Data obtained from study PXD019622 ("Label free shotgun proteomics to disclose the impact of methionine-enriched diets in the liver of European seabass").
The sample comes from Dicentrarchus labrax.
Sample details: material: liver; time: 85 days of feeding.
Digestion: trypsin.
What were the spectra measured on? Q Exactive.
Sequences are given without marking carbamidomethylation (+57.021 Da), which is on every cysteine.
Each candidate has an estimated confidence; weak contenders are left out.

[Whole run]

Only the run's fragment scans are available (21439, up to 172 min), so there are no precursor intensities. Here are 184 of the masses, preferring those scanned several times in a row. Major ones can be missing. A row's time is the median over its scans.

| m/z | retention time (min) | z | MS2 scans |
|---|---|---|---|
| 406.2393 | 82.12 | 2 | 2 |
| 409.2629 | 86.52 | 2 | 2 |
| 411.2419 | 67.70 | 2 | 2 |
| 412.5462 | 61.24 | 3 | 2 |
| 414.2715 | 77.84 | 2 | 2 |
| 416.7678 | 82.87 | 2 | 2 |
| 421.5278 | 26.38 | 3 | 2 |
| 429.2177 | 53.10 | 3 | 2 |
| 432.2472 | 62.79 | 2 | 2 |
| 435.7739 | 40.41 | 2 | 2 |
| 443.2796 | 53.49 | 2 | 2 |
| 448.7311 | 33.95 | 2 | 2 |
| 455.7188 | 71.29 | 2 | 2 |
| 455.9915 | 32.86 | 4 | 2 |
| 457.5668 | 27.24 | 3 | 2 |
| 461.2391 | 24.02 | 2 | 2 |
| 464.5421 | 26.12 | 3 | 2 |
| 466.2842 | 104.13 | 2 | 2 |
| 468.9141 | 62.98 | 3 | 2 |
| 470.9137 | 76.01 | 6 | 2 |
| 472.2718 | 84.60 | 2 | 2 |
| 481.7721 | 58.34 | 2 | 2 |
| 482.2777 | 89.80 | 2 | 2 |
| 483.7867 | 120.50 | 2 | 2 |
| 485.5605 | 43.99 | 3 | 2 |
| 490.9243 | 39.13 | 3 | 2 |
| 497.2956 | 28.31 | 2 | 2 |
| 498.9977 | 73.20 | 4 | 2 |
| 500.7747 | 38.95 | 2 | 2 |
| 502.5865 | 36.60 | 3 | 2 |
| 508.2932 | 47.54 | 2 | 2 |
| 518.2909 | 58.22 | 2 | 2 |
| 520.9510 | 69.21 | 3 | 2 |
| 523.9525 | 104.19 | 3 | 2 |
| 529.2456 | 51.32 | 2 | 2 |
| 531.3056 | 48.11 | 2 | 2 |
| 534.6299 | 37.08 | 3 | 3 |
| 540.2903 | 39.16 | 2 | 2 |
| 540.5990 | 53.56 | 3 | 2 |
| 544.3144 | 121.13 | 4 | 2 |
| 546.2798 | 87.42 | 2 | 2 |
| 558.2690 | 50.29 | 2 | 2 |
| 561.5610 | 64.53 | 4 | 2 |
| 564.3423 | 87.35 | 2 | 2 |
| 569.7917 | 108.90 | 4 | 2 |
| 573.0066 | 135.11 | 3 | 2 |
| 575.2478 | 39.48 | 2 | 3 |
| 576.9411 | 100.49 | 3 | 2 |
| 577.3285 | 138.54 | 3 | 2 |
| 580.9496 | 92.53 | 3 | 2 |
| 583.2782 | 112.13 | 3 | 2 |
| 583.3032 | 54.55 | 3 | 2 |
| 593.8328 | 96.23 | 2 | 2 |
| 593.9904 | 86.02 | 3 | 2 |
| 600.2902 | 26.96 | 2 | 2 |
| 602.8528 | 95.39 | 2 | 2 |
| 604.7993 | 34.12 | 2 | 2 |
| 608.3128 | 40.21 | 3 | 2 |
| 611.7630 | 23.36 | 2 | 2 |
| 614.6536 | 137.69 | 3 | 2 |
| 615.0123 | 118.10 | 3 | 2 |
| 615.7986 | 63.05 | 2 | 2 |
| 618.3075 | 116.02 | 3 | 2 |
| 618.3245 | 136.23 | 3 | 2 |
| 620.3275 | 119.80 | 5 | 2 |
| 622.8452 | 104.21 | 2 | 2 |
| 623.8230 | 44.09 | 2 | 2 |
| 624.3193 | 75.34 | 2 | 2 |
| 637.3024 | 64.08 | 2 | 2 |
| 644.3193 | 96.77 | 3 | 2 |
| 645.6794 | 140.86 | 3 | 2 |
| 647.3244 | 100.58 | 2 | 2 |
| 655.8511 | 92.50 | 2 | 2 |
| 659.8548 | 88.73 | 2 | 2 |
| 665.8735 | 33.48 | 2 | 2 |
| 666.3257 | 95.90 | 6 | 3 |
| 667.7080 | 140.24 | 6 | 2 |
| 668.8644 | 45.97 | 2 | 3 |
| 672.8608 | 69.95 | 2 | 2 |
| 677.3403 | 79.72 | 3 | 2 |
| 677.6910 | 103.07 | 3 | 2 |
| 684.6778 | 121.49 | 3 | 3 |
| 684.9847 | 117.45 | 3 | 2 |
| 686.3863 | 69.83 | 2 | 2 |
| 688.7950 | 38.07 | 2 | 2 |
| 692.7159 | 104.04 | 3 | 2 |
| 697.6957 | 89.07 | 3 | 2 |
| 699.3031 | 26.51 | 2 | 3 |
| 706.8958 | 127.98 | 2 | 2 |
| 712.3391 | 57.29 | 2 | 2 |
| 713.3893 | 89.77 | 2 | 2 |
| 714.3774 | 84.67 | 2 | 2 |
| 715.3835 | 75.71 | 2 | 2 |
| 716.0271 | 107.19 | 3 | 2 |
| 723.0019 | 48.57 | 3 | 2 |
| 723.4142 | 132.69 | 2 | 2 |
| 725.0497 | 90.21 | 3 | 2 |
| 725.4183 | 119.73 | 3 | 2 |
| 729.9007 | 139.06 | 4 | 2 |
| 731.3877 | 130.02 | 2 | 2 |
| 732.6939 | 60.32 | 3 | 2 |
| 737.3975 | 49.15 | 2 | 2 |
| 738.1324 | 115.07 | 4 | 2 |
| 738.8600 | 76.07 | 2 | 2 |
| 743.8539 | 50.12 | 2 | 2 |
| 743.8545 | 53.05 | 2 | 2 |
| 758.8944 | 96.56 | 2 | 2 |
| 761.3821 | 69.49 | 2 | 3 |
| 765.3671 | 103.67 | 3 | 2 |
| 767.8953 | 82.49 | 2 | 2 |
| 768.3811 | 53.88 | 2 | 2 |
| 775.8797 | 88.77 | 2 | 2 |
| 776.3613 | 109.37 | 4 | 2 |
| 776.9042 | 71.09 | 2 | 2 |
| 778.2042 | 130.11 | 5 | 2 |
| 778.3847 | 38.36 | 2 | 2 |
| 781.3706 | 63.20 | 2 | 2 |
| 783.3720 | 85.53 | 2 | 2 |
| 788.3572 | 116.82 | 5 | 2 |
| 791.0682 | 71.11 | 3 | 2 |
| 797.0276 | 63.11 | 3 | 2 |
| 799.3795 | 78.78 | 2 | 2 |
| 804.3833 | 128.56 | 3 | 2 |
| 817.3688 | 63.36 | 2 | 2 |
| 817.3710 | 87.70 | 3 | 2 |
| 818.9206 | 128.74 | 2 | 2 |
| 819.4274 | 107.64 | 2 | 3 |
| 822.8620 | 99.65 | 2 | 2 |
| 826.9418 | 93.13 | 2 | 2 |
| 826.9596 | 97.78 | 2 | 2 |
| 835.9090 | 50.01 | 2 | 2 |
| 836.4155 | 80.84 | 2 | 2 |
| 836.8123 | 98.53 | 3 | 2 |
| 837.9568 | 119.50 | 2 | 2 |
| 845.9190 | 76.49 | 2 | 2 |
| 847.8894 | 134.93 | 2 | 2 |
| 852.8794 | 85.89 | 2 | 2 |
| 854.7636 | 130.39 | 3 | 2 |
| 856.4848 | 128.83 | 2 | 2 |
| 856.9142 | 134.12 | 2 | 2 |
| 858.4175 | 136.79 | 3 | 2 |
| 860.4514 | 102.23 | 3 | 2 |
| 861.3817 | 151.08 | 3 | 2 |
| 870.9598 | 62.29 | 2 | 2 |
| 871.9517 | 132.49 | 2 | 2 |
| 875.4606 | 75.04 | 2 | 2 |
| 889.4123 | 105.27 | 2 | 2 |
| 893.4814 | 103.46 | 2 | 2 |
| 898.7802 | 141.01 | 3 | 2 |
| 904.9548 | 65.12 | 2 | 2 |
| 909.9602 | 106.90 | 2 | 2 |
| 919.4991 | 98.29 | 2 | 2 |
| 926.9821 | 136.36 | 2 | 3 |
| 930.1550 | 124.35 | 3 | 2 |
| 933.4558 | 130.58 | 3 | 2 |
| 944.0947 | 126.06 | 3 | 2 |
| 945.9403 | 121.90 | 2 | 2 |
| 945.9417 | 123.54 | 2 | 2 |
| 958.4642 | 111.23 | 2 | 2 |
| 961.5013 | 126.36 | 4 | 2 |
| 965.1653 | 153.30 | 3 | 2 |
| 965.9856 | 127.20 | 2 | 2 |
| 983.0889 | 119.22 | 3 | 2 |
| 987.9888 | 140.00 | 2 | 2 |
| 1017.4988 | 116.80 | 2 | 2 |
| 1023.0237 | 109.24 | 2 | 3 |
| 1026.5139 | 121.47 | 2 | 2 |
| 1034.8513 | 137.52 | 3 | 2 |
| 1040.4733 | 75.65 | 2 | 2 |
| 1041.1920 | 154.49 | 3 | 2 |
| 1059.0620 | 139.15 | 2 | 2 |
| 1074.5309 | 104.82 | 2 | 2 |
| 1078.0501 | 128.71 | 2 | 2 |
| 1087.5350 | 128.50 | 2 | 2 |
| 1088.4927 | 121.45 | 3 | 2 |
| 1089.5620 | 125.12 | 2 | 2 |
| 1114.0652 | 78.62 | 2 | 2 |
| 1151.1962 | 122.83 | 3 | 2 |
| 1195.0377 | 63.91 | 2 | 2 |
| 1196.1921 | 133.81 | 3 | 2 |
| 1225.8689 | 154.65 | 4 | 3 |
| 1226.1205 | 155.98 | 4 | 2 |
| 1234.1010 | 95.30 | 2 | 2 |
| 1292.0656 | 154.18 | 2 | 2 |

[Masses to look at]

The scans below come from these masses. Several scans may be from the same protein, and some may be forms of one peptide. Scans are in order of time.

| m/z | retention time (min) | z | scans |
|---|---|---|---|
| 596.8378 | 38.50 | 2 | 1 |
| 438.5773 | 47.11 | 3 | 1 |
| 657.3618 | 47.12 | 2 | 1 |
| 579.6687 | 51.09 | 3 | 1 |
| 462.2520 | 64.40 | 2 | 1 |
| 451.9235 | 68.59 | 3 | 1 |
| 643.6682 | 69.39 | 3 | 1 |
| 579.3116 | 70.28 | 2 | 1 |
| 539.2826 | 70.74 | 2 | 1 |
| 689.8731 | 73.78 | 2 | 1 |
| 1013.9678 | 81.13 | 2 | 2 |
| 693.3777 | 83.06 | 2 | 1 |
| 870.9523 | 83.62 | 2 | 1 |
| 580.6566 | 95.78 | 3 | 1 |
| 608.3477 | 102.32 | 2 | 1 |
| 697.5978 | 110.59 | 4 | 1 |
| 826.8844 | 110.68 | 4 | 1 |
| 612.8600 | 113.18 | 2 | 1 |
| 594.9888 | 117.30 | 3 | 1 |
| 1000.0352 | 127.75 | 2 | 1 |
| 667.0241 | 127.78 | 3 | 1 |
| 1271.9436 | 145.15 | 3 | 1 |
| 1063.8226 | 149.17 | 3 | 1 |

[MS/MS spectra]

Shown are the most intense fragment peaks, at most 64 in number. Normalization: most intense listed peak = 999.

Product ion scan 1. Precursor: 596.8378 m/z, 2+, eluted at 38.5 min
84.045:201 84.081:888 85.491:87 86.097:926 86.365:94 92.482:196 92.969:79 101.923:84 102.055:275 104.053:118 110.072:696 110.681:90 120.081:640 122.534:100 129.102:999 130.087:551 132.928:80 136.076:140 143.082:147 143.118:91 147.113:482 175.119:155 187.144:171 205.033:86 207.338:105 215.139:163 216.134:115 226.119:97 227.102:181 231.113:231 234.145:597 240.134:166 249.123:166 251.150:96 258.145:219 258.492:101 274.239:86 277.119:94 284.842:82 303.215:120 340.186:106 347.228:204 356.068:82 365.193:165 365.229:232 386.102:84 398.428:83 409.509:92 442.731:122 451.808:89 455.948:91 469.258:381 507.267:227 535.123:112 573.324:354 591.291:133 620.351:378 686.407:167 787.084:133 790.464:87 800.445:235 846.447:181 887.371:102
Putative peptide: AALHNLPEISK [99%]
From: Glycine N-methyltransferase (gnmt, A0A8P4JUS2)
Fragment assignments: 84.045: Imm-E-H2O, 84.081: Imm-K-NH3, 86.097: Imm-L/I, 102.055: Imm-E, 110.072: Imm-H, 129.102: y1-H2O, 130.087: y1-NH3, 143.082: b2, 147.113: y1, 216.134: y2-H2O, 227.102: int PE, 234.145: y2, 251.150: int LH, 340.186: int LPE, 347.228: y3, 365.193: int LHN, 469.258: y8++, 507.267: b5, 573.324: y5, 620.351: b6, 686.407: y6, 800.445: y7, 846.447: b8

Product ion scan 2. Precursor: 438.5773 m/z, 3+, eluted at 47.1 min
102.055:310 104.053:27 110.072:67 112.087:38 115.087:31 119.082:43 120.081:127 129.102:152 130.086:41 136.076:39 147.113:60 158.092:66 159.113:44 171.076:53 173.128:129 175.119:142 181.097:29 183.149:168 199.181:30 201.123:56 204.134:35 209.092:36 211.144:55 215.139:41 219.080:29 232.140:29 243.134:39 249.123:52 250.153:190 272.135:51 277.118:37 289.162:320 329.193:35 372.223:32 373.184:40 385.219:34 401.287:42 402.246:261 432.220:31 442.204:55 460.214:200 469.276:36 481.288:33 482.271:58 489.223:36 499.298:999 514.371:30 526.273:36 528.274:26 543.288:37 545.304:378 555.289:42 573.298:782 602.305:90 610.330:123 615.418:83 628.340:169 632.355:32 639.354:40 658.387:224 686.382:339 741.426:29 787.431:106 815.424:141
Putative peptide: RSESLIEPLGGR [99%]
From: Ubiquinol-cytochrome c reductase core protein 2a (LOC127356605, A0A8C4GW69)
Fragment assignments: 102.055: Imm-E, 112.087: Imm-R-NH3, 158.092: y1-NH3, 173.128: int SL-CO, 175.119: y1, 183.149: int PL-CO, 201.123: int SL, 211.144: int PL, 215.139: int IE-CO, 232.140: y2, 243.134: int IE, 250.153: y5++, 272.135: y3-NH3, 289.162: y3, 373.184: b3, 385.219: y4-NH3, 402.246: y4, 432.220: a4, 442.204: b4-H2O, 460.214: b4, 482.271: y5-NH3, 499.298: y5, 545.304: a5, 555.289: b5-H2O, 573.298: b5, 610.330: y6-H2O, 628.340: y6, 658.387: a6, 686.382: b6, 741.426: y7, 787.431: a7, 815.424: b7

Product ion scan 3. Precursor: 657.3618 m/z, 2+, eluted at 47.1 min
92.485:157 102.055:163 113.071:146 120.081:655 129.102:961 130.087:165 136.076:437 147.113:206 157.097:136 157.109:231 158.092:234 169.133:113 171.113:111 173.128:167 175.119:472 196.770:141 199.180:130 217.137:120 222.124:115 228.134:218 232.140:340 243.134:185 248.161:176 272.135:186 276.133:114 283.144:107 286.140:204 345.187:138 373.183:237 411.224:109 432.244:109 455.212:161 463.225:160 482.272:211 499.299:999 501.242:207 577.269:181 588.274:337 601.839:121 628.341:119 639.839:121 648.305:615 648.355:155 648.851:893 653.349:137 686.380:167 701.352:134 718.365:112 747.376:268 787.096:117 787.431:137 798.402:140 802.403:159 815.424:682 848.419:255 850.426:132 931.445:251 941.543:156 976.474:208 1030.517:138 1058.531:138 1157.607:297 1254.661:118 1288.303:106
The same neutral mass as scan 2, in a different charge state and at about the same time. Recurring here: scan 2's b3, b6, b7, y1, y2, y5 and y6.
Putative peptide: RSESLIEPLGGR [99%]
From: Ubiquinol-cytochrome c reductase core protein 2a (LOC127356605, A0A8C4GW69)
Fragment assignments: 102.055: Imm-E, 157.109: y1-H2O, 158.092: y1-NH3, 175.119: y1, 228.134: int LGG, 232.140: y2, 272.135: y3-NH3, 345.187: a3, 373.183: b3, 482.272: y5-NH3, 499.299: y5, 628.341: y6, 648.355: p-H2O++, 648.851: p-NH3++, 686.380: b6, 787.431: a7, 798.402: b7-NH3, 815.424: b7, 941.543: y9, 1157.607: y11

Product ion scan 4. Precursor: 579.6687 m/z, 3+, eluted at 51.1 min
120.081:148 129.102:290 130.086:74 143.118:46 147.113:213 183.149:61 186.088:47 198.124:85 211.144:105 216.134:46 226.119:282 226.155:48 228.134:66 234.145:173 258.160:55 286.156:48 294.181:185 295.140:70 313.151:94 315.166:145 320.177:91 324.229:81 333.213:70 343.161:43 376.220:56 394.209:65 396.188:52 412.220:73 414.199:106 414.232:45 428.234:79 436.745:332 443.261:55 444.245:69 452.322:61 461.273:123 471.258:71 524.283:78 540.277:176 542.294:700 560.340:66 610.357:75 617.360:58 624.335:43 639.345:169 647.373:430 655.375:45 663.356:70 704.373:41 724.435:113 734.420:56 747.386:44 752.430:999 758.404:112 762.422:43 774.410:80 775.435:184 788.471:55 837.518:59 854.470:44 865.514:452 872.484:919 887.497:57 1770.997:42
Putative peptide: KPSSAAPLLPQSVQVSK [99%]
From: Ubiquinol-cytochrome c reductase core protein 2a (LOC127356605, A0A8C4GW69)
Fragment assignments: 129.102: y1-H2O, 130.086: y1-NH3, 147.113: y1, 183.149: int PL-CO, 198.124: int PQ-CO, 211.144: int PL, 216.134: y2-H2O, 226.119: int PQ, 226.155: b2, 228.134: int VQ, 234.145: y2, 295.140: int PQS-H2O, 313.151: int PQS, 315.166: int QSV, 320.177: b7++, 324.229: int PLL, 333.213: y3, 343.161: int PSSA, 412.220: int PQSV, 414.199: int PSSAA, 414.232: int SVQV, 428.234: y8-NH3++, 436.745: y8++, 443.261: y4-H2O, 444.245: y4-NH3, 461.273: y4, 471.258: b5, 524.283: b6-H2O, 540.277: int PQSVQ, 542.294: b6, 560.340: y5, 639.345: b7, 647.373: y6, 724.435: a8, 734.420: b8-H2O, 752.430: b8, 758.404: y7-NH3, 775.435: y7, 837.518: a9, 854.470: y8-H2O, 865.514: b9, 872.484: y8

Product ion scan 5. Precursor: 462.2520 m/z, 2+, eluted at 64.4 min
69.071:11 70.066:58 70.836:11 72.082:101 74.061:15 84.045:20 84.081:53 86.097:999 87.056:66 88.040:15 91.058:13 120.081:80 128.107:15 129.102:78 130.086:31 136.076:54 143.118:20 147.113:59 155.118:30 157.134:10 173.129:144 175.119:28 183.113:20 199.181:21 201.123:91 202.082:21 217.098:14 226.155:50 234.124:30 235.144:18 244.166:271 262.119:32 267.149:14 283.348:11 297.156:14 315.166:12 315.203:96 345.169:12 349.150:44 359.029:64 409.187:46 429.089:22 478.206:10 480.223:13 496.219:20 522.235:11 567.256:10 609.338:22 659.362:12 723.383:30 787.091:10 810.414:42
Putative peptide: LSNFFAPK [99%]
From: IQ motif containing GTPase activating protein 2 (iqgap2, A0A8C4IQQ0)
Fragment assignments: 70.066: Imm-P, 84.081: Imm-K-NH3, 86.097: Imm-L/I, 87.056: Imm-N, 120.081: Imm-F, 129.102: y1-H2O, 130.086: y1-NH3, 147.113: y1, 173.129: a2, 183.113: b2-H2O, 201.123: b2, 202.082: int SN, 226.155: y2-H2O, 234.124: int NF-CO, 244.166: y2, 262.119: int NF, 297.156: b3-H2O, 315.166: b3, 315.203: y3, 349.150: int SNF, 409.187: int NFF, 480.223: int NFFA, 496.219: int SNFF, 609.338: y5, 723.383: y6, 810.414: y7

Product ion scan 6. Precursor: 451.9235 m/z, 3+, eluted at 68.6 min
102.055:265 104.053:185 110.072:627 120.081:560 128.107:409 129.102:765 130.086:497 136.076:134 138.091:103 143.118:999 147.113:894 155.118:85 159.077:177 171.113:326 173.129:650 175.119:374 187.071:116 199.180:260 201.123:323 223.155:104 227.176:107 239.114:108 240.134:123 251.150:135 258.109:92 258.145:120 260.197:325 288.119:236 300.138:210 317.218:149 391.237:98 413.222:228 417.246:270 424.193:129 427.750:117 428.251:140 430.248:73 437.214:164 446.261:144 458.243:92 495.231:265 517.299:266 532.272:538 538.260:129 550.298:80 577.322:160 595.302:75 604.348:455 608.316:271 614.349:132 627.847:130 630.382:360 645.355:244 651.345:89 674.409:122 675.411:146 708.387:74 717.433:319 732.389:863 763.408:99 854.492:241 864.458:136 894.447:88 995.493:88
Putative peptide: VTGEIHIGGVMLK [99%]
From: PH domain-containing protein (fermt2, A0A8C4EDD3)
Fragment assignments: 102.055: Imm-E, 104.053: Imm-M, 110.072: Imm-H, 129.102: y1-H2O, 130.086: y1-NH3, 147.113: y1, 173.129: a2, 201.123: b2, 240.134: b3-H2O, 258.145: b3, 260.197: y2, 288.119: int TGE, 391.237: y3, 427.750: y8++, 437.214: int GEIH, 577.322: y11++, 604.348: y6, 627.847: y12++, 717.433: y7, 854.492: y8, 864.458: b9

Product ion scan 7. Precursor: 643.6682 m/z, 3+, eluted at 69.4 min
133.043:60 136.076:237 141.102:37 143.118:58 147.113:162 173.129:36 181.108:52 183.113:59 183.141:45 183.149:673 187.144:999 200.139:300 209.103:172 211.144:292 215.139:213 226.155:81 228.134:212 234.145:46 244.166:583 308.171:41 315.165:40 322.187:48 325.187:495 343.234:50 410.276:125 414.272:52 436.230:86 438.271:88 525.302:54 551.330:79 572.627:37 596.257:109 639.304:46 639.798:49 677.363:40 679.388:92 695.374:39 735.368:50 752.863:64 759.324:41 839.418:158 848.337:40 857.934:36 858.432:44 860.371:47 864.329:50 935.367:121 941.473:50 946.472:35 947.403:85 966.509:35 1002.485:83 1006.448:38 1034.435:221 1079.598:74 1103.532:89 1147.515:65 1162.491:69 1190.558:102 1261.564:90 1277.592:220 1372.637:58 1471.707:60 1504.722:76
Putative peptide: TLPINISSTYCGAHAVPK [99%]
From: Probable imidazolonepropionase (amdhd1, A0A8P4KDE5)
Fragment assignments: 133.043: Imm-C(cam), 136.076: Imm-Y, 147.113: y1, 181.108: int AH-CO, 183.149: int LP-CO, 187.144: a2, 200.139: int IN-CO, 209.103: int AH, 211.144: int LP, 215.139: b2, 226.155: y2-H2O, 228.134: int IN, 244.166: y2, 308.171: int HAV, 315.165: int NIS, 325.187: int PIN, 343.234: y3, 414.272: y4, 438.271: int LPIN, 525.302: int PINIS, 551.330: y5, 639.304: y12++, 679.388: y7, 752.863: y14++, 839.418: y8, 857.934: y16++, 858.432: y16++ isotope, 1002.485: y9, 1103.532: y10, 1190.558: y11, 1277.592: y12, 1504.722: y14

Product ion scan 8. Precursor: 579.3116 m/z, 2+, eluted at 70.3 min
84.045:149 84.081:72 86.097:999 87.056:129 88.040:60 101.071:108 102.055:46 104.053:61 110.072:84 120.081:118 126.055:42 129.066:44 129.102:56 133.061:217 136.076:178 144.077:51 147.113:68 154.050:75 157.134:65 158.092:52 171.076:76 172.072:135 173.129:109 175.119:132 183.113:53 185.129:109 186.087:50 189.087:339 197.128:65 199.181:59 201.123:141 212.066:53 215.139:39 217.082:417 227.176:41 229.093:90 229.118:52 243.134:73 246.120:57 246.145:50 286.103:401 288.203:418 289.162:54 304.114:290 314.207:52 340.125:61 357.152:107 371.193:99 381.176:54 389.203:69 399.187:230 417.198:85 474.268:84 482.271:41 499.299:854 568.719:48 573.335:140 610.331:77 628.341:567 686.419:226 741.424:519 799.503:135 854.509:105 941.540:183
Relative to scan 3, the neutral mass is about 156.10 Da lighter. Recurring here: that scan's y1, y5, y6 and y9. Shifted by that mass: scan 3's b3 to 217.082 (b2 here).
Putative peptide: SESLIEPLGGR [99%]
From: Ubiquinol-cytochrome c reductase core protein 2a (LOC127356605, A0A8C4GW69)
Fragment assignments: 84.045: Imm-E-H2O, 86.097: Imm-L/I, 102.055: Imm-E, 158.092: y1-NH3, 173.129: int SL-CO, 175.119: y1, 183.113: int SL-H2O, 189.087: a2, 199.181: int LI-CO, 201.123: int SL, 215.139: int IE-CO, 217.082: b2, 227.176: int LI, 243.134: int IE, 286.103: b3-H2O, 289.162: y3, 304.114: b3, 314.207: int SLI, 389.203: a4, 399.187: b4-H2O, 417.198: b4, 482.271: y5-NH3, 499.299: y5, 610.331: y6-H2O, 628.341: y6, 741.424: y7, 854.509: y8, 941.540: y9
Further peaks fit a co-eluting peptide: NGGQILVADLR, charge 2, m/z 578.33; its peaks: 172.072: b2, 229.093: b3, 288.203: y2, 357.152: b4, 474.268: y4, 573.335: y5, 686.419: y6, 799.503: y7

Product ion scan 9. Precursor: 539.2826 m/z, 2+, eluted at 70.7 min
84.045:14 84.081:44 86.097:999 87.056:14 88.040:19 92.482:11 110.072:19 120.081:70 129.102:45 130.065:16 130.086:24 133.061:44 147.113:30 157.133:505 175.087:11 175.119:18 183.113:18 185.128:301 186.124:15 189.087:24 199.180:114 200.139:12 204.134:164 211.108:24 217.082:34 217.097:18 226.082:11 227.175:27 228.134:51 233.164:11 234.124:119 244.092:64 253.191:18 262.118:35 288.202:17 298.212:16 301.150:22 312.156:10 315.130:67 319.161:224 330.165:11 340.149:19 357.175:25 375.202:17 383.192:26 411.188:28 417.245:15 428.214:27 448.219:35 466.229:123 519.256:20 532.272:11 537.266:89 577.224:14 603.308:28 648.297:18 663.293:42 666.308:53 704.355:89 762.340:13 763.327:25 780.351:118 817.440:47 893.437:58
Putative peptide: ALLNEAFN(+0.98)GK [99%]
From: Glycine N-methyltransferase (gnmt, A0A8P4JUS2)
Fragment assignments: 84.045: Imm-E-H2O, 84.081: Imm-K-NH3, 86.097: Imm-L/I, 87.056: Imm-N, 120.081: Imm-F, 129.102: y1-H2O, 130.086: y1-NH3, 147.113: y1, 157.133: a2, 185.128: b2, 186.124: y2-H2O, 199.180: int LL-CO, 200.139: int LN-CO, 204.134: y2, 226.082: int NE-H2O, 227.175: int LL, 228.134: int LN, 244.092: int NE, 298.212: b3, 301.150: y3-H2O, 315.130: int NEA, 319.161: y3, 357.175: int LNE, 428.214: int LNEA, 448.219: y4-H2O, 466.229: y4, 537.266: y5, 648.297: y6-H2O, 666.308: y6, 762.340: y7-H2O, 763.327: y7-NH3, 780.351: y7, 893.437: y8

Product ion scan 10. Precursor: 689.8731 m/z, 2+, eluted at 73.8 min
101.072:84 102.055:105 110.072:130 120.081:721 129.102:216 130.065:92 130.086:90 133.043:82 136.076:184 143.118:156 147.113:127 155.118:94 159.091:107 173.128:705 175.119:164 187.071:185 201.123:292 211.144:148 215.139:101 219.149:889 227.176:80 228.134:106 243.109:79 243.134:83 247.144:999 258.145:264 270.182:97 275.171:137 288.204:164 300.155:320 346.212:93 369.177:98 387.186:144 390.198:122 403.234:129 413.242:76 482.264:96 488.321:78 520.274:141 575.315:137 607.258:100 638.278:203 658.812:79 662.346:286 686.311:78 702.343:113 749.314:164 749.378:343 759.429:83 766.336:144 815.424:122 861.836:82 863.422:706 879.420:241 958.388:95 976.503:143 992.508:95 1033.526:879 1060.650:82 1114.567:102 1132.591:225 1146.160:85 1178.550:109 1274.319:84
Putative peptide: VFVGLNSSGTELR [99%]
From: Synaptotagmin (syt1a, A0A8P4KF05)
Fragment assignments: 102.055: Imm-E, 120.081: Imm-F, 175.119: y1, 215.139: int EL-CO, 219.149: a2, 228.134: int LN, 243.134: int EL, 247.144: b2, 270.182: int VGL, 288.204: y2, 346.212: b3, 403.234: b4, 575.315: y5, 662.346: y6, 749.378: y7, 863.422: y8, 976.503: y9, 1033.526: y10, 1132.591: y11

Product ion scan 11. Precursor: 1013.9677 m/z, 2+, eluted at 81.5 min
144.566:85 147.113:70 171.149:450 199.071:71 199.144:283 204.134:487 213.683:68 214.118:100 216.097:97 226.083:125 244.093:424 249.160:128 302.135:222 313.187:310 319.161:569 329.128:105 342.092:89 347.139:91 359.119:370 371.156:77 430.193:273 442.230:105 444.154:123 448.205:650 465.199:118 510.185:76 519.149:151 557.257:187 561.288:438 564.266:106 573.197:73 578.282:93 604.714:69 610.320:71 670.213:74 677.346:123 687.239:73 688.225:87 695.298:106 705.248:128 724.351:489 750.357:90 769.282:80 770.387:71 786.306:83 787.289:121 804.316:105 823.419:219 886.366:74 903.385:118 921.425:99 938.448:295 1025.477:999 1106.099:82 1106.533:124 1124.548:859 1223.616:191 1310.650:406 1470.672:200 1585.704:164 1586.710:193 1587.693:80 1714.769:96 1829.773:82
Putative peptide: VVNEDCSVVSDVYIENGK via the M+1 peak [50%]; alternatively QVEAELM(+15.99)DKLDSM(+15.99)VSDGK [5%]
From: Dihydropyrimidinase (A0A8C4F8V0), if the peptide is right
Fragment assignments, taking the likeliest candidate: 147.113: y1, 171.149: a2, 199.144: b2, 204.134: y2, 302.135: int VSD, 313.187: b3, 329.128: int CSV-H2O, 347.139: int CSV, 359.119: int NED, 430.193: y4-NH3, 442.230: b4, 465.199: int SDVY, 519.149: int NEDC, 557.257: b5, 786.306: b7-H2O, 787.289: b7-NH3, 804.316: b7, 886.366: b8-NH3, 903.385: b8, 1106.533: y10-NH3

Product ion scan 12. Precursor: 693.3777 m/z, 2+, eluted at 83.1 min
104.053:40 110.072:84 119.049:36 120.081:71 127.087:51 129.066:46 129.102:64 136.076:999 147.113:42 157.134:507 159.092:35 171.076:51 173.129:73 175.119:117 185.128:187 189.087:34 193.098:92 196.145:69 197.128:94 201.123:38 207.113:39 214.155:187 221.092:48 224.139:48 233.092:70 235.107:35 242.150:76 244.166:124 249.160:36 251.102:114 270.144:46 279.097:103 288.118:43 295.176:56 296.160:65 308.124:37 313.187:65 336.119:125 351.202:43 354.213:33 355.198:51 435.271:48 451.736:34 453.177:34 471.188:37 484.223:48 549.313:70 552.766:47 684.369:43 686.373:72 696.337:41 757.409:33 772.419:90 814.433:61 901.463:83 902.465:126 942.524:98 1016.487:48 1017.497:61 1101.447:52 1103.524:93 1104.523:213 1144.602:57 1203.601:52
Putative peptide: QIAMGISEALQPK [99%]
From: GTP cyclohydrolase 1 (GCH1, E6ZHP6)
Fragment assignments: 104.053: Imm-M, 129.102: y1-H2O, 147.113: y1, 214.155: a2, 224.139: b2-H2O, 242.150: b2, 244.166: y2, 295.176: b3-H2O, 296.160: b3-NH3, 313.187: b3, 354.213: y3-H2O, 355.198: y3-NH3, 484.223: b5-NH3, 684.369: p-H2O++, 772.419: y7, 942.524: y9, 1144.602: y11

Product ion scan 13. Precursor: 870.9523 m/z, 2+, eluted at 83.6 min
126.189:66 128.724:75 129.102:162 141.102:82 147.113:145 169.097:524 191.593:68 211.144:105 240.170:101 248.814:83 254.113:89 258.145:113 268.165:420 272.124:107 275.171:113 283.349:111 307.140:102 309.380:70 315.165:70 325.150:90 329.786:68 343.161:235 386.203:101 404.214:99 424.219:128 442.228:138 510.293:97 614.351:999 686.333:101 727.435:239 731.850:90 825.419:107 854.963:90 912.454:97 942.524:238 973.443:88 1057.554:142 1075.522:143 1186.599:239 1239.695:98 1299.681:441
Putative peptide: SSPAVLEDSQLPLEQK [99%]
From: IQ motif containing GTPase activating protein 2 (iqgap2, A0A8C4IQQ0)
Fragment assignments: 129.102: y1-H2O, 141.102: int PA-CO, 147.113: y1, 169.097: int PA, 211.144: int LP, 254.113: b3-H2O, 258.145: y2-NH3, 268.165: int PAV, 272.124: b3, 275.171: y2, 315.165: a4, 325.150: b4-H2O, 343.161: b4, 386.203: y3-H2O, 404.214: y3, 424.219: b5-H2O, 442.228: b5, 510.293: int PAVLE, 614.351: y5, 727.435: y6, 942.524: y8, 1057.554: y9, 1186.599: y10, 1299.681: y11

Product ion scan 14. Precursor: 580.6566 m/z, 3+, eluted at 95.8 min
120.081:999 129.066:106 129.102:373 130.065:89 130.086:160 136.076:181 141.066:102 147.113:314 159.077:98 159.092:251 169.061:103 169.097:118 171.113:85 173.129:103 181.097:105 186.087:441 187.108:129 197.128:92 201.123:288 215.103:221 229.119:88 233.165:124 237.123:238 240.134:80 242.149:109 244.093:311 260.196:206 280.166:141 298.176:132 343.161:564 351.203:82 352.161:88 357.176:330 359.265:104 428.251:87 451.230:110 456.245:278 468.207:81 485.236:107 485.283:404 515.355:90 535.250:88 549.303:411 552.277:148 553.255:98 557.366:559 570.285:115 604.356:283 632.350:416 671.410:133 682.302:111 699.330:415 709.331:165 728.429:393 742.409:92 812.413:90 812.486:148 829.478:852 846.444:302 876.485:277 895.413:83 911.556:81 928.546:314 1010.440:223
Putative peptide: VDQIQDIVTGNPTVIK [99%]
From: IQ motif containing GTPase activating protein 2 (iqgap2, A0A8C4IQQ0)
Fragment assignments: 129.102: y1-H2O, 130.086: y1-NH3, 147.113: y1, 187.108: a2, 215.103: b2, 260.196: y2, 280.166: int PTV-H2O, 298.176: int PTV, 343.161: b3, 357.176: int DQI, 359.265: y3, 428.251: a4, 456.245: b4, 485.236: int DQIQ, 557.366: y5, 671.410: y6, 682.302: b6-NH3, 699.330: b6, 728.429: y7, 812.413: b7, 829.478: y8, 928.546: y9
Further peaks fit a co-eluting peptide: RSIQFVDWCPTGFK, charge 3, m/z 580.96; its peaks: 351.203: y3, 485.283: b4, 549.303: y5, 632.350: b5, 709.331: y6, 846.444: b7, 895.413: y7, 1010.440: y8

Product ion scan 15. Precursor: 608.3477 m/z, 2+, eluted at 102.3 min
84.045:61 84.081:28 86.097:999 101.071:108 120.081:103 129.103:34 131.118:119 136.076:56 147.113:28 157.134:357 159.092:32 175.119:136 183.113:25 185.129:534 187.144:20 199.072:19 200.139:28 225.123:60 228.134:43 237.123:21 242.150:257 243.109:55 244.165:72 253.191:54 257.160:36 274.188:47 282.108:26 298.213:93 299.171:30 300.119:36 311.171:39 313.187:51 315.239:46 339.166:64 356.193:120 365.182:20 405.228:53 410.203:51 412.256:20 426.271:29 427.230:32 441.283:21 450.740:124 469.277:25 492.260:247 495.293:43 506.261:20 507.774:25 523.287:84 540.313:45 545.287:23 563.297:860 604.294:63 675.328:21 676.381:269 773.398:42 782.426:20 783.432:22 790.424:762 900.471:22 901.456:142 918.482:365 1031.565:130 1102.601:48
Putative peptide: LALQNIASMVR [99%]
From: Glycine N-methyltransferase (gnmt, A0A8P4JUS2)
Fragment assignments: 84.045: Imm-Q-NH3, 86.097: Imm-L/I, 101.071: Imm-Q, 157.134: a2, 175.119: y1, 185.129: b2, 200.139: int NI-CO, 228.134: int NI, 242.150: int LQ, 243.109: int QN, 257.160: y2-NH3, 274.188: y2, 298.213: b3, 299.171: int NIA, 313.187: int ALQ, 356.193: int LQN, 405.228: y3, 426.271: b4, 427.230: int ALQN, 450.740: y8-H2O++, 469.277: int LQNI, 492.260: y4, 507.774: y9-NH3++, 523.287: b5-NH3, 540.313: b5, 545.287: y5-H2O, 563.297: y5, 676.381: y6, 773.398: y7-NH3, 790.424: y7, 900.471: y8-H2O, 901.456: y8-NH3, 918.482: y8, 1031.565: y9, 1102.601: y10

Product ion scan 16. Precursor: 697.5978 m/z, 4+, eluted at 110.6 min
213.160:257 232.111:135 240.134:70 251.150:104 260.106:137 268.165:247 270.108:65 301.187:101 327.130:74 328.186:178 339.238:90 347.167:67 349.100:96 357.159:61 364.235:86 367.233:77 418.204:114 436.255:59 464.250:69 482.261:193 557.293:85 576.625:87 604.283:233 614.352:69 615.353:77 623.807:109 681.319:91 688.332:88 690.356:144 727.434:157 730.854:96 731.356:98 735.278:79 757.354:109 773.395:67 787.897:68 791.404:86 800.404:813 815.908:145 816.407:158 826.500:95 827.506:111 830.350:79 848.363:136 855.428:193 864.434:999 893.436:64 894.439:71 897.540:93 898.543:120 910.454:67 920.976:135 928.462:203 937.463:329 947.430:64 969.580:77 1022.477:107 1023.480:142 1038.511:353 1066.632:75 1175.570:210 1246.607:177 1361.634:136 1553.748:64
Putative peptide: VIDATGMCVLPGLVDAHTHPVWAGDR [99%]
From: Probable imidazolonepropionase (amdhd1, A0A8P4KDE5)
Fragment assignments: 213.160: b2, 232.111: int CV-CO, 260.106: int CV, 268.165: int LPG, 328.186: b3, 347.167: y3, 349.100: int GMC, 367.233: int VLPG, 418.204: y4, 482.261: b5-H2O, 557.293: b6, 576.625: y16+++, 604.283: y5, 623.807: y11++, 681.319: y12++, 688.332: b7, 730.854: y13++, 731.356: y13++ isotope, 800.404: y7, 815.908: y15++, 816.407: y15++ isotope, 830.350: b8-H2O, 848.363: b8, 855.428: y16-H2O++, 864.434: y16++, 920.976: y17++, 937.463: y8, 947.430: b9, 1038.511: y9, 1175.570: y10, 1246.607: y11, 1361.634: y12

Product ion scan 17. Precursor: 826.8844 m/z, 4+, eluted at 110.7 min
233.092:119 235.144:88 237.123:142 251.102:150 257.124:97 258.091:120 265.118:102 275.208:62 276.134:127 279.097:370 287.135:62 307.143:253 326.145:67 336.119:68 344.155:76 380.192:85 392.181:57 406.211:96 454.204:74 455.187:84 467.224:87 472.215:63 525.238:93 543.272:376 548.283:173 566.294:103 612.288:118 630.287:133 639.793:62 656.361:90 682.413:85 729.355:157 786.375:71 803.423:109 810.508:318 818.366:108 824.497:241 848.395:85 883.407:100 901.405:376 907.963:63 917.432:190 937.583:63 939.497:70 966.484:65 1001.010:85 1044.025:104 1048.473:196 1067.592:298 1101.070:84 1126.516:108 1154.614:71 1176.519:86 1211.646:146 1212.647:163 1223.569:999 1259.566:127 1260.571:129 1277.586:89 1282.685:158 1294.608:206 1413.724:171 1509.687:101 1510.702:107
Putative peptide: LEHSVYGDFQTYVAGQSQAPCYFIHVCK [99%]
From: Glycine N-methyltransferase (gnmt, A0A8P4JUS2)
Fragment assignments: 237.123: int TY-CO, 257.124: int AGQ, 258.091: int PC, 265.118: int TY, 276.134: int FQ, 287.135: int SQA, 307.143: y2, 326.145: int QSQ-H2O, 336.119: int YGD, 344.155: int QSQ, 380.192: b3, 406.211: y3, 467.224: b4, 543.272: y4, 548.283: b5-H2O, 566.294: b5, 612.288: y9++, 630.287: b11-H2O++, 729.355: b6, 786.375: b7, 803.423: y6, 818.366: int PCYFIH, 883.407: y15++, 901.405: b8, 966.484: y7, 1048.473: b9, 1126.516: y8, 1223.569: y9, 1259.566: b11-H2O, 1260.571: b11-H2O isotope, 1277.586: b11, 1294.608: y10, 1509.687: y12, 1510.702: y12 isotope

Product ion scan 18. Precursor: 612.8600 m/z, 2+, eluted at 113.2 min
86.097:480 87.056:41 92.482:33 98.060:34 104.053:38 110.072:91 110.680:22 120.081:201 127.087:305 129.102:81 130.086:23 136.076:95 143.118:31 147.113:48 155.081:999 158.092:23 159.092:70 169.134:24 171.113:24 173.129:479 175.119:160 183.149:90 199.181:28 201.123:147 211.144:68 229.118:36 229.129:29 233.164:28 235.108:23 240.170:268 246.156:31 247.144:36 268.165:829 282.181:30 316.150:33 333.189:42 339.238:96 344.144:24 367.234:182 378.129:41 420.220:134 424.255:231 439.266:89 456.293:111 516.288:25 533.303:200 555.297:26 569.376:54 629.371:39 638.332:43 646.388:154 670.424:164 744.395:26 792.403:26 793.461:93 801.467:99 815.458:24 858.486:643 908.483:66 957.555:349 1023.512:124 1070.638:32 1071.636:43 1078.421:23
Putative peptide: GPLVNASLRAAR [85%]
From: Protein arginine N-methyltransferase 5 (prmt5, A0A8P4FVG2)
Fragment assignments: 86.097: Imm-L/I, 87.056: Imm-N, 127.087: a2, 155.081: b2, 158.092: y1-NH3, 173.129: int SL-CO, 175.119: y1, 183.149: int PL-CO, 201.123: int SL, 211.144: int PL, 229.129: y2-NH3, 240.170: a3, 246.156: y2, 268.165: b3, 339.238: a4, 367.234: b4, 424.255: int PLVN, 858.486: y8, 957.555: y9, 1070.638: y10

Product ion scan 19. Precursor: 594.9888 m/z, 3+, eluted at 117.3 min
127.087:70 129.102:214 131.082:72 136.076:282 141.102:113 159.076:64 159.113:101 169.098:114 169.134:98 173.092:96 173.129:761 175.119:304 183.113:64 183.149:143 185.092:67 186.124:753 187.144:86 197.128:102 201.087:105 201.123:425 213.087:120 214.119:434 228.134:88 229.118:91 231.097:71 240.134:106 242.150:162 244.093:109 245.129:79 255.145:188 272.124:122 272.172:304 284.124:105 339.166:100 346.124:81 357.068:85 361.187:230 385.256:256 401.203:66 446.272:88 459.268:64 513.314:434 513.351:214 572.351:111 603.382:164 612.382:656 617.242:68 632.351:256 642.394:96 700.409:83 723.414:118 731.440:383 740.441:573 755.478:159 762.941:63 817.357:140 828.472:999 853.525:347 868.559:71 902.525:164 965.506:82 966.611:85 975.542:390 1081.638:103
Putative peptide: TVAEATEDILQVQLPR [99%]
From: Probable imidazolonepropionase (amdhd1, A0A8P4KDE5)
Fragment assignments: 173.129: a2, 175.119: y1, 183.113: b2-H2O, 201.123: b2, 255.145: y2-NH3, 272.124: int AEA, 272.172: y2, 346.124: int TED, 385.256: y3, 401.203: b4, 513.314: y4, 612.382: y5, 723.414: y6-NH3, 740.441: y6, 817.357: b8, 853.525: y7, 966.611: y8, 1081.638: y9

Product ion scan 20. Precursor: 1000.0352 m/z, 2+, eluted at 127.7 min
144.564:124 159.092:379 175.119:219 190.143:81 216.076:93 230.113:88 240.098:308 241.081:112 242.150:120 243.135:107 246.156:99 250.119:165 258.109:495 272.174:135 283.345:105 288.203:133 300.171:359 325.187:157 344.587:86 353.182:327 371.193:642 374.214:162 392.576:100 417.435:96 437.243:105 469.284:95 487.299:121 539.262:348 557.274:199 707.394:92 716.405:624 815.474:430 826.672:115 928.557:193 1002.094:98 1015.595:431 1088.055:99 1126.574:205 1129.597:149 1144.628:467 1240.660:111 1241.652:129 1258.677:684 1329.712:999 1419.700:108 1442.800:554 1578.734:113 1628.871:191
Putative peptide: EQLWLANESLVTQLQAR [99%]
From: IQ motif containing GTPase activating protein 2 (iqgap2, A0A8C4IQQ0)
Fragment assignments: 159.092: Imm-W, 175.119: y1, 230.113: a2, 240.098: b2-H2O, 241.081: b2-NH3, 242.150: int QL, 246.156: y2, 258.109: b2, 272.174: int LW-CO, 300.171: int LW, 353.182: b3-H2O, 371.193: b3, 374.214: y3, 487.299: y4, 539.262: b4-H2O, 557.274: b4, 716.405: y6, 815.474: y7, 928.557: y8, 1015.595: y9, 1144.628: y10, 1240.660: y11-H2O, 1241.652: y11-NH3, 1258.677: y11, 1329.712: y12, 1442.800: y13, 1628.871: y14

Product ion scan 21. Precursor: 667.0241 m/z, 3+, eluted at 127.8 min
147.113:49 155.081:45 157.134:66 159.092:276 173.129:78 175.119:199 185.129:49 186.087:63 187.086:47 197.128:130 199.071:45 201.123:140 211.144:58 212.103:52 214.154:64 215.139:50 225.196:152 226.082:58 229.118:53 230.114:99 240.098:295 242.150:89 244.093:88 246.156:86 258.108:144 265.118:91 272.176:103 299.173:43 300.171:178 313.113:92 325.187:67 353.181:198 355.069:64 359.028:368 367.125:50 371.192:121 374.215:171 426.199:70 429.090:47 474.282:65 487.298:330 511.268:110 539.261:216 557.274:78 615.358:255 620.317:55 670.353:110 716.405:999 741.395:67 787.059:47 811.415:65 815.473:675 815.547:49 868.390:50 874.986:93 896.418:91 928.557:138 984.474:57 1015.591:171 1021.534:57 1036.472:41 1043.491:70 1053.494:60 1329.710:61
Same neutral mass as scan 20, in a different charge state and at about the same time. Recurring here: scan 20's y2, y3, y4, y6, y7, y8, y9 and y12.
Putative peptide: EQLWLANESLVTQLQAR [99%]
From: IQ motif containing GTPase activating protein 2 (iqgap2, A0A8C4IQQ0)
Fragment assignments: 157.134: int LA-CO, 159.092: Imm-W, 173.129: int SL-CO, 175.119: y1, 185.129: int LA, 186.087: int AN, 201.123: int SL, 214.154: int QL-CO, 226.082: int NE-H2O, 230.114: a2, 240.098: b2-H2O, 242.150: int QL, 244.093: int NE, 246.156: y2, 258.108: b2, 272.176: int LW-CO, 299.173: int LAN, 300.171: int LW, 353.181: b3-H2O, 371.192: b3, 374.215: y3, 487.298: y4, 539.261: b4-H2O, 557.274: b4, 615.358: y5, 670.353: b5, 716.405: y6, 741.395: b6, 815.473: y7, 928.557: y8, 984.474: b8, 1015.591: y9, 1053.494: b9-H2O, 1329.710: y12

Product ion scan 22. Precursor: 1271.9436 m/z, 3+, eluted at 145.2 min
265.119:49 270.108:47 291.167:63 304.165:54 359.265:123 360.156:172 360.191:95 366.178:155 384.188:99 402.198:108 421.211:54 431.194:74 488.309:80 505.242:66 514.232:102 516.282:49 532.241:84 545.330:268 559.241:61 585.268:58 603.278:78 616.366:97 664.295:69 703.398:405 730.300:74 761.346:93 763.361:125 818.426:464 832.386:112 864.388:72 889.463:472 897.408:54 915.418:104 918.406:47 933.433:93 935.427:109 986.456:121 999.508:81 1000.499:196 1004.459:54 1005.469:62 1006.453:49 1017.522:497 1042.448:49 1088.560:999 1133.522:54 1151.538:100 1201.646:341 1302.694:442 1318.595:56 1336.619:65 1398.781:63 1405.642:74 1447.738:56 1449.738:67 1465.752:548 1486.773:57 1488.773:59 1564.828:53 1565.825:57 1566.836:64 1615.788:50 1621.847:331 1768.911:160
Putative peptide: ATTQPFDATAFNASYSDSGLFGVYTIAQADSAGEVIK [99%]
From: Ubiquinol-cytochrome c reductase core protein 2a (LOC127356605, A0A8C4GW69)
Fragment assignments: 265.119: int YT, 304.165: int FGV, 359.265: y3, 360.156: int PFD, 384.188: b4-H2O, 402.198: b4, 421.211: int GVYT, 431.194: int PFDA, 488.309: y4, 532.241: int PFDAT, 545.330: y5, 603.278: int PFDATA, 616.366: y6, 703.398: y7, 761.346: b7, 818.426: y8, 832.386: b8, 889.463: y9, 915.418: b9-H2O, 933.433: b9, 986.456: b10-H2O, 999.508: y10-H2O, 1000.499: y10-NH3, 1017.522: y10, 1088.560: y11, 1133.522: b11-H2O, 1151.538: b11, 1201.646: y12, 1302.694: y13, 1336.619: b13, 1405.642: b14-H2O, 1447.738: y14-H2O, 1465.752: y14, 1564.828: y15, 1565.825: y15 isotope, 1566.836: y15 2nd isotope, 1621.847: y16, 1768.911: y17

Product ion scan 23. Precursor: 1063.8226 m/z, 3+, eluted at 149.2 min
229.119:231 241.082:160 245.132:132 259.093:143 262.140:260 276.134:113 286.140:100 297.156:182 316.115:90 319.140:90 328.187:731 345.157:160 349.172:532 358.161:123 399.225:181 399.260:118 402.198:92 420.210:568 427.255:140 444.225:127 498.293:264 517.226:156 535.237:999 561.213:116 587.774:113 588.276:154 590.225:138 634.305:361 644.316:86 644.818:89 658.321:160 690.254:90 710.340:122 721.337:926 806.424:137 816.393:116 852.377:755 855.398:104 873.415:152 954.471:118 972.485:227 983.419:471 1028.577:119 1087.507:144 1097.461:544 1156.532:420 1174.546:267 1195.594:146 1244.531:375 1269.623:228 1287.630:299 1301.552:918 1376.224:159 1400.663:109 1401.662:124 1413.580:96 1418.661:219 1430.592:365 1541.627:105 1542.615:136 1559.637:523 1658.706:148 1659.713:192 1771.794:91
Putative peptide: VLDVACGTGVDSIMLVEEGFNMMSVDASDK [99%]
From: Glycine N-methyltransferase (gnmt, A0A8P4JUS2)
Fragment assignments: 229.119: int LD, 241.082: int EE-H2O, 245.132: int IM, 259.093: int EE, 262.140: y2, 286.140: int DVA, 316.115: int EEG, 319.140: int GFN, 328.187: b3, 349.172: y3, 358.161: int VEE, 399.225: int LDVA, 399.260: a4, 402.198: y4-H2O, 420.210: y4, 427.255: b4, 498.293: b5, 517.226: y5-H2O, 535.237: y5, 634.305: y6, 658.321: b6, 721.337: y7, 816.393: b8, 852.377: y8, 855.398: b9-H2O, 873.415: b9, 954.471: b10-H2O, 972.485: b10, 983.419: y9, 1087.507: b11, 1097.461: y10, 1156.532: b12-H2O, 1174.546: b12, 1244.531: y11, 1269.623: b13-H2O, 1287.630: b13, 1301.552: y12, 1400.663: b14-H2O, 1401.662: b14-H2O isotope, 1413.580: y13-NH3, 1418.661: b14, 1430.592: y13, 1541.627: y14-H2O, 1542.615: y14-NH3, 1559.637: y14, 1658.706: y15, 1659.713: y15 isotope, 1771.794: y16

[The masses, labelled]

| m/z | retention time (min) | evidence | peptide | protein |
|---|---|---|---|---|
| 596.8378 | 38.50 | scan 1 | AALHNLPEISK | gnmt |
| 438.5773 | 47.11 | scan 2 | RSESLIEPLGGR | Ubiquinol-cytochrome c reductase core protein 2a (A0A8C4GW69) |
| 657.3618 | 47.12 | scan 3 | RSESLIEPLGGR | Ubiquinol-cytochrome c reductase core protein 2a (A0A8C4GW69) |
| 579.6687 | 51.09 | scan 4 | KPSSAAPLLPQSVQVSK | Ubiquinol-cytochrome c reductase core protein 2a (A0A8C4GW69) |
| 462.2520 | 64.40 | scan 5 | LSNFFAPK | iqgap2 |
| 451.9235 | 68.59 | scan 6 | VTGEIHIGGVMLK | fermt2 |
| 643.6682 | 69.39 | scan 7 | TLPINISSTYCGAHAVPK | amdhd1 |
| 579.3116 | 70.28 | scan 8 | SESLIEPLGGR | Ubiquinol-cytochrome c reductase core protein 2a (A0A8C4GW69) |
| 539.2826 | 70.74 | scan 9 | ALLNEAFN(+0.98)GK | gnmt |
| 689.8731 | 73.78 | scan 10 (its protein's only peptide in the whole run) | VFVGLNSSGTELR | syt1a (rests on one peptide) |
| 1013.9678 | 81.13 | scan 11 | VVNEDCSVVSDVYIENGK via the M+1 peak (uncertain) | Dihydropyrimidinase (A0A8C4F8V0), if the peptide is right |
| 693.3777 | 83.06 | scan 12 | QIAMGISEALQPK | GCH1 |
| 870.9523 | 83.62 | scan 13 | SSPAVLEDSQLPLEQK | iqgap2 |
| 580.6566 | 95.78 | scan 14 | VDQIQDIVTGNPTVIK | iqgap2 |
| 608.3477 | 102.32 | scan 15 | LALQNIASMVR | gnmt |
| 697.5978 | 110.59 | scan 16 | VIDATGMCVLPGLVDAHTHPVWAGDR | amdhd1 |
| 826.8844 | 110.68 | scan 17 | LEHSVYGDFQTYVAGQSQAPCYFIHVCK | gnmt |
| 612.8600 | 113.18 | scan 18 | GPLVNASLRAAR | prmt5 |
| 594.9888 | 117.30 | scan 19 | TVAEATEDILQVQLPR | amdhd1 |
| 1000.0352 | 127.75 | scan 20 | EQLWLANESLVTQLQAR | iqgap2 |
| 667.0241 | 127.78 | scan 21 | EQLWLANESLVTQLQAR | iqgap2 |
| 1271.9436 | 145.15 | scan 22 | ATTQPFDATAFNASYSDSGLFGVYTIAQADSAGEVIK | Ubiquinol-cytochrome c reductase core protein 2a (A0A8C4GW69) |
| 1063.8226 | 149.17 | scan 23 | VLDVACGTGVDSIMLVEEGFNMMSVDASDK | gnmt |

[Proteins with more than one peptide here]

- Scans 1, 9, 15, 17 and 23: 5 peptides of Glycine N-methyltransferase (gnmt, A0A8P4JUS2). These scans cover residues 70-99, 166-176, 238-248 and 263-300 of its 303 residues.
- Scans 2, 3, 4, 8 and 22: 4 peptides of Ubiquinol-cytochrome c reductase core protein 2a (LOC127356605, A0A8C4GW69). These scans cover residues 20-48 and 322-358 of its 473 residues.
- Scans 5, 13, 14, 20 and 21: 4 peptides of IQ motif containing GTPase activating protein 2 (iqgap2, A0A8C4IQQ0). These scans cover residues 78-85, 747-763, 1045-1060 and 1445-1460 of its 1664 residues.
- Scans 7, 16 and 19: 3 peptides of Probable imidazolonepropionase (amdhd1, A0A8P4KDE5). These scans cover residues 71-96, 179-196 and 199-214 of its 432 residues.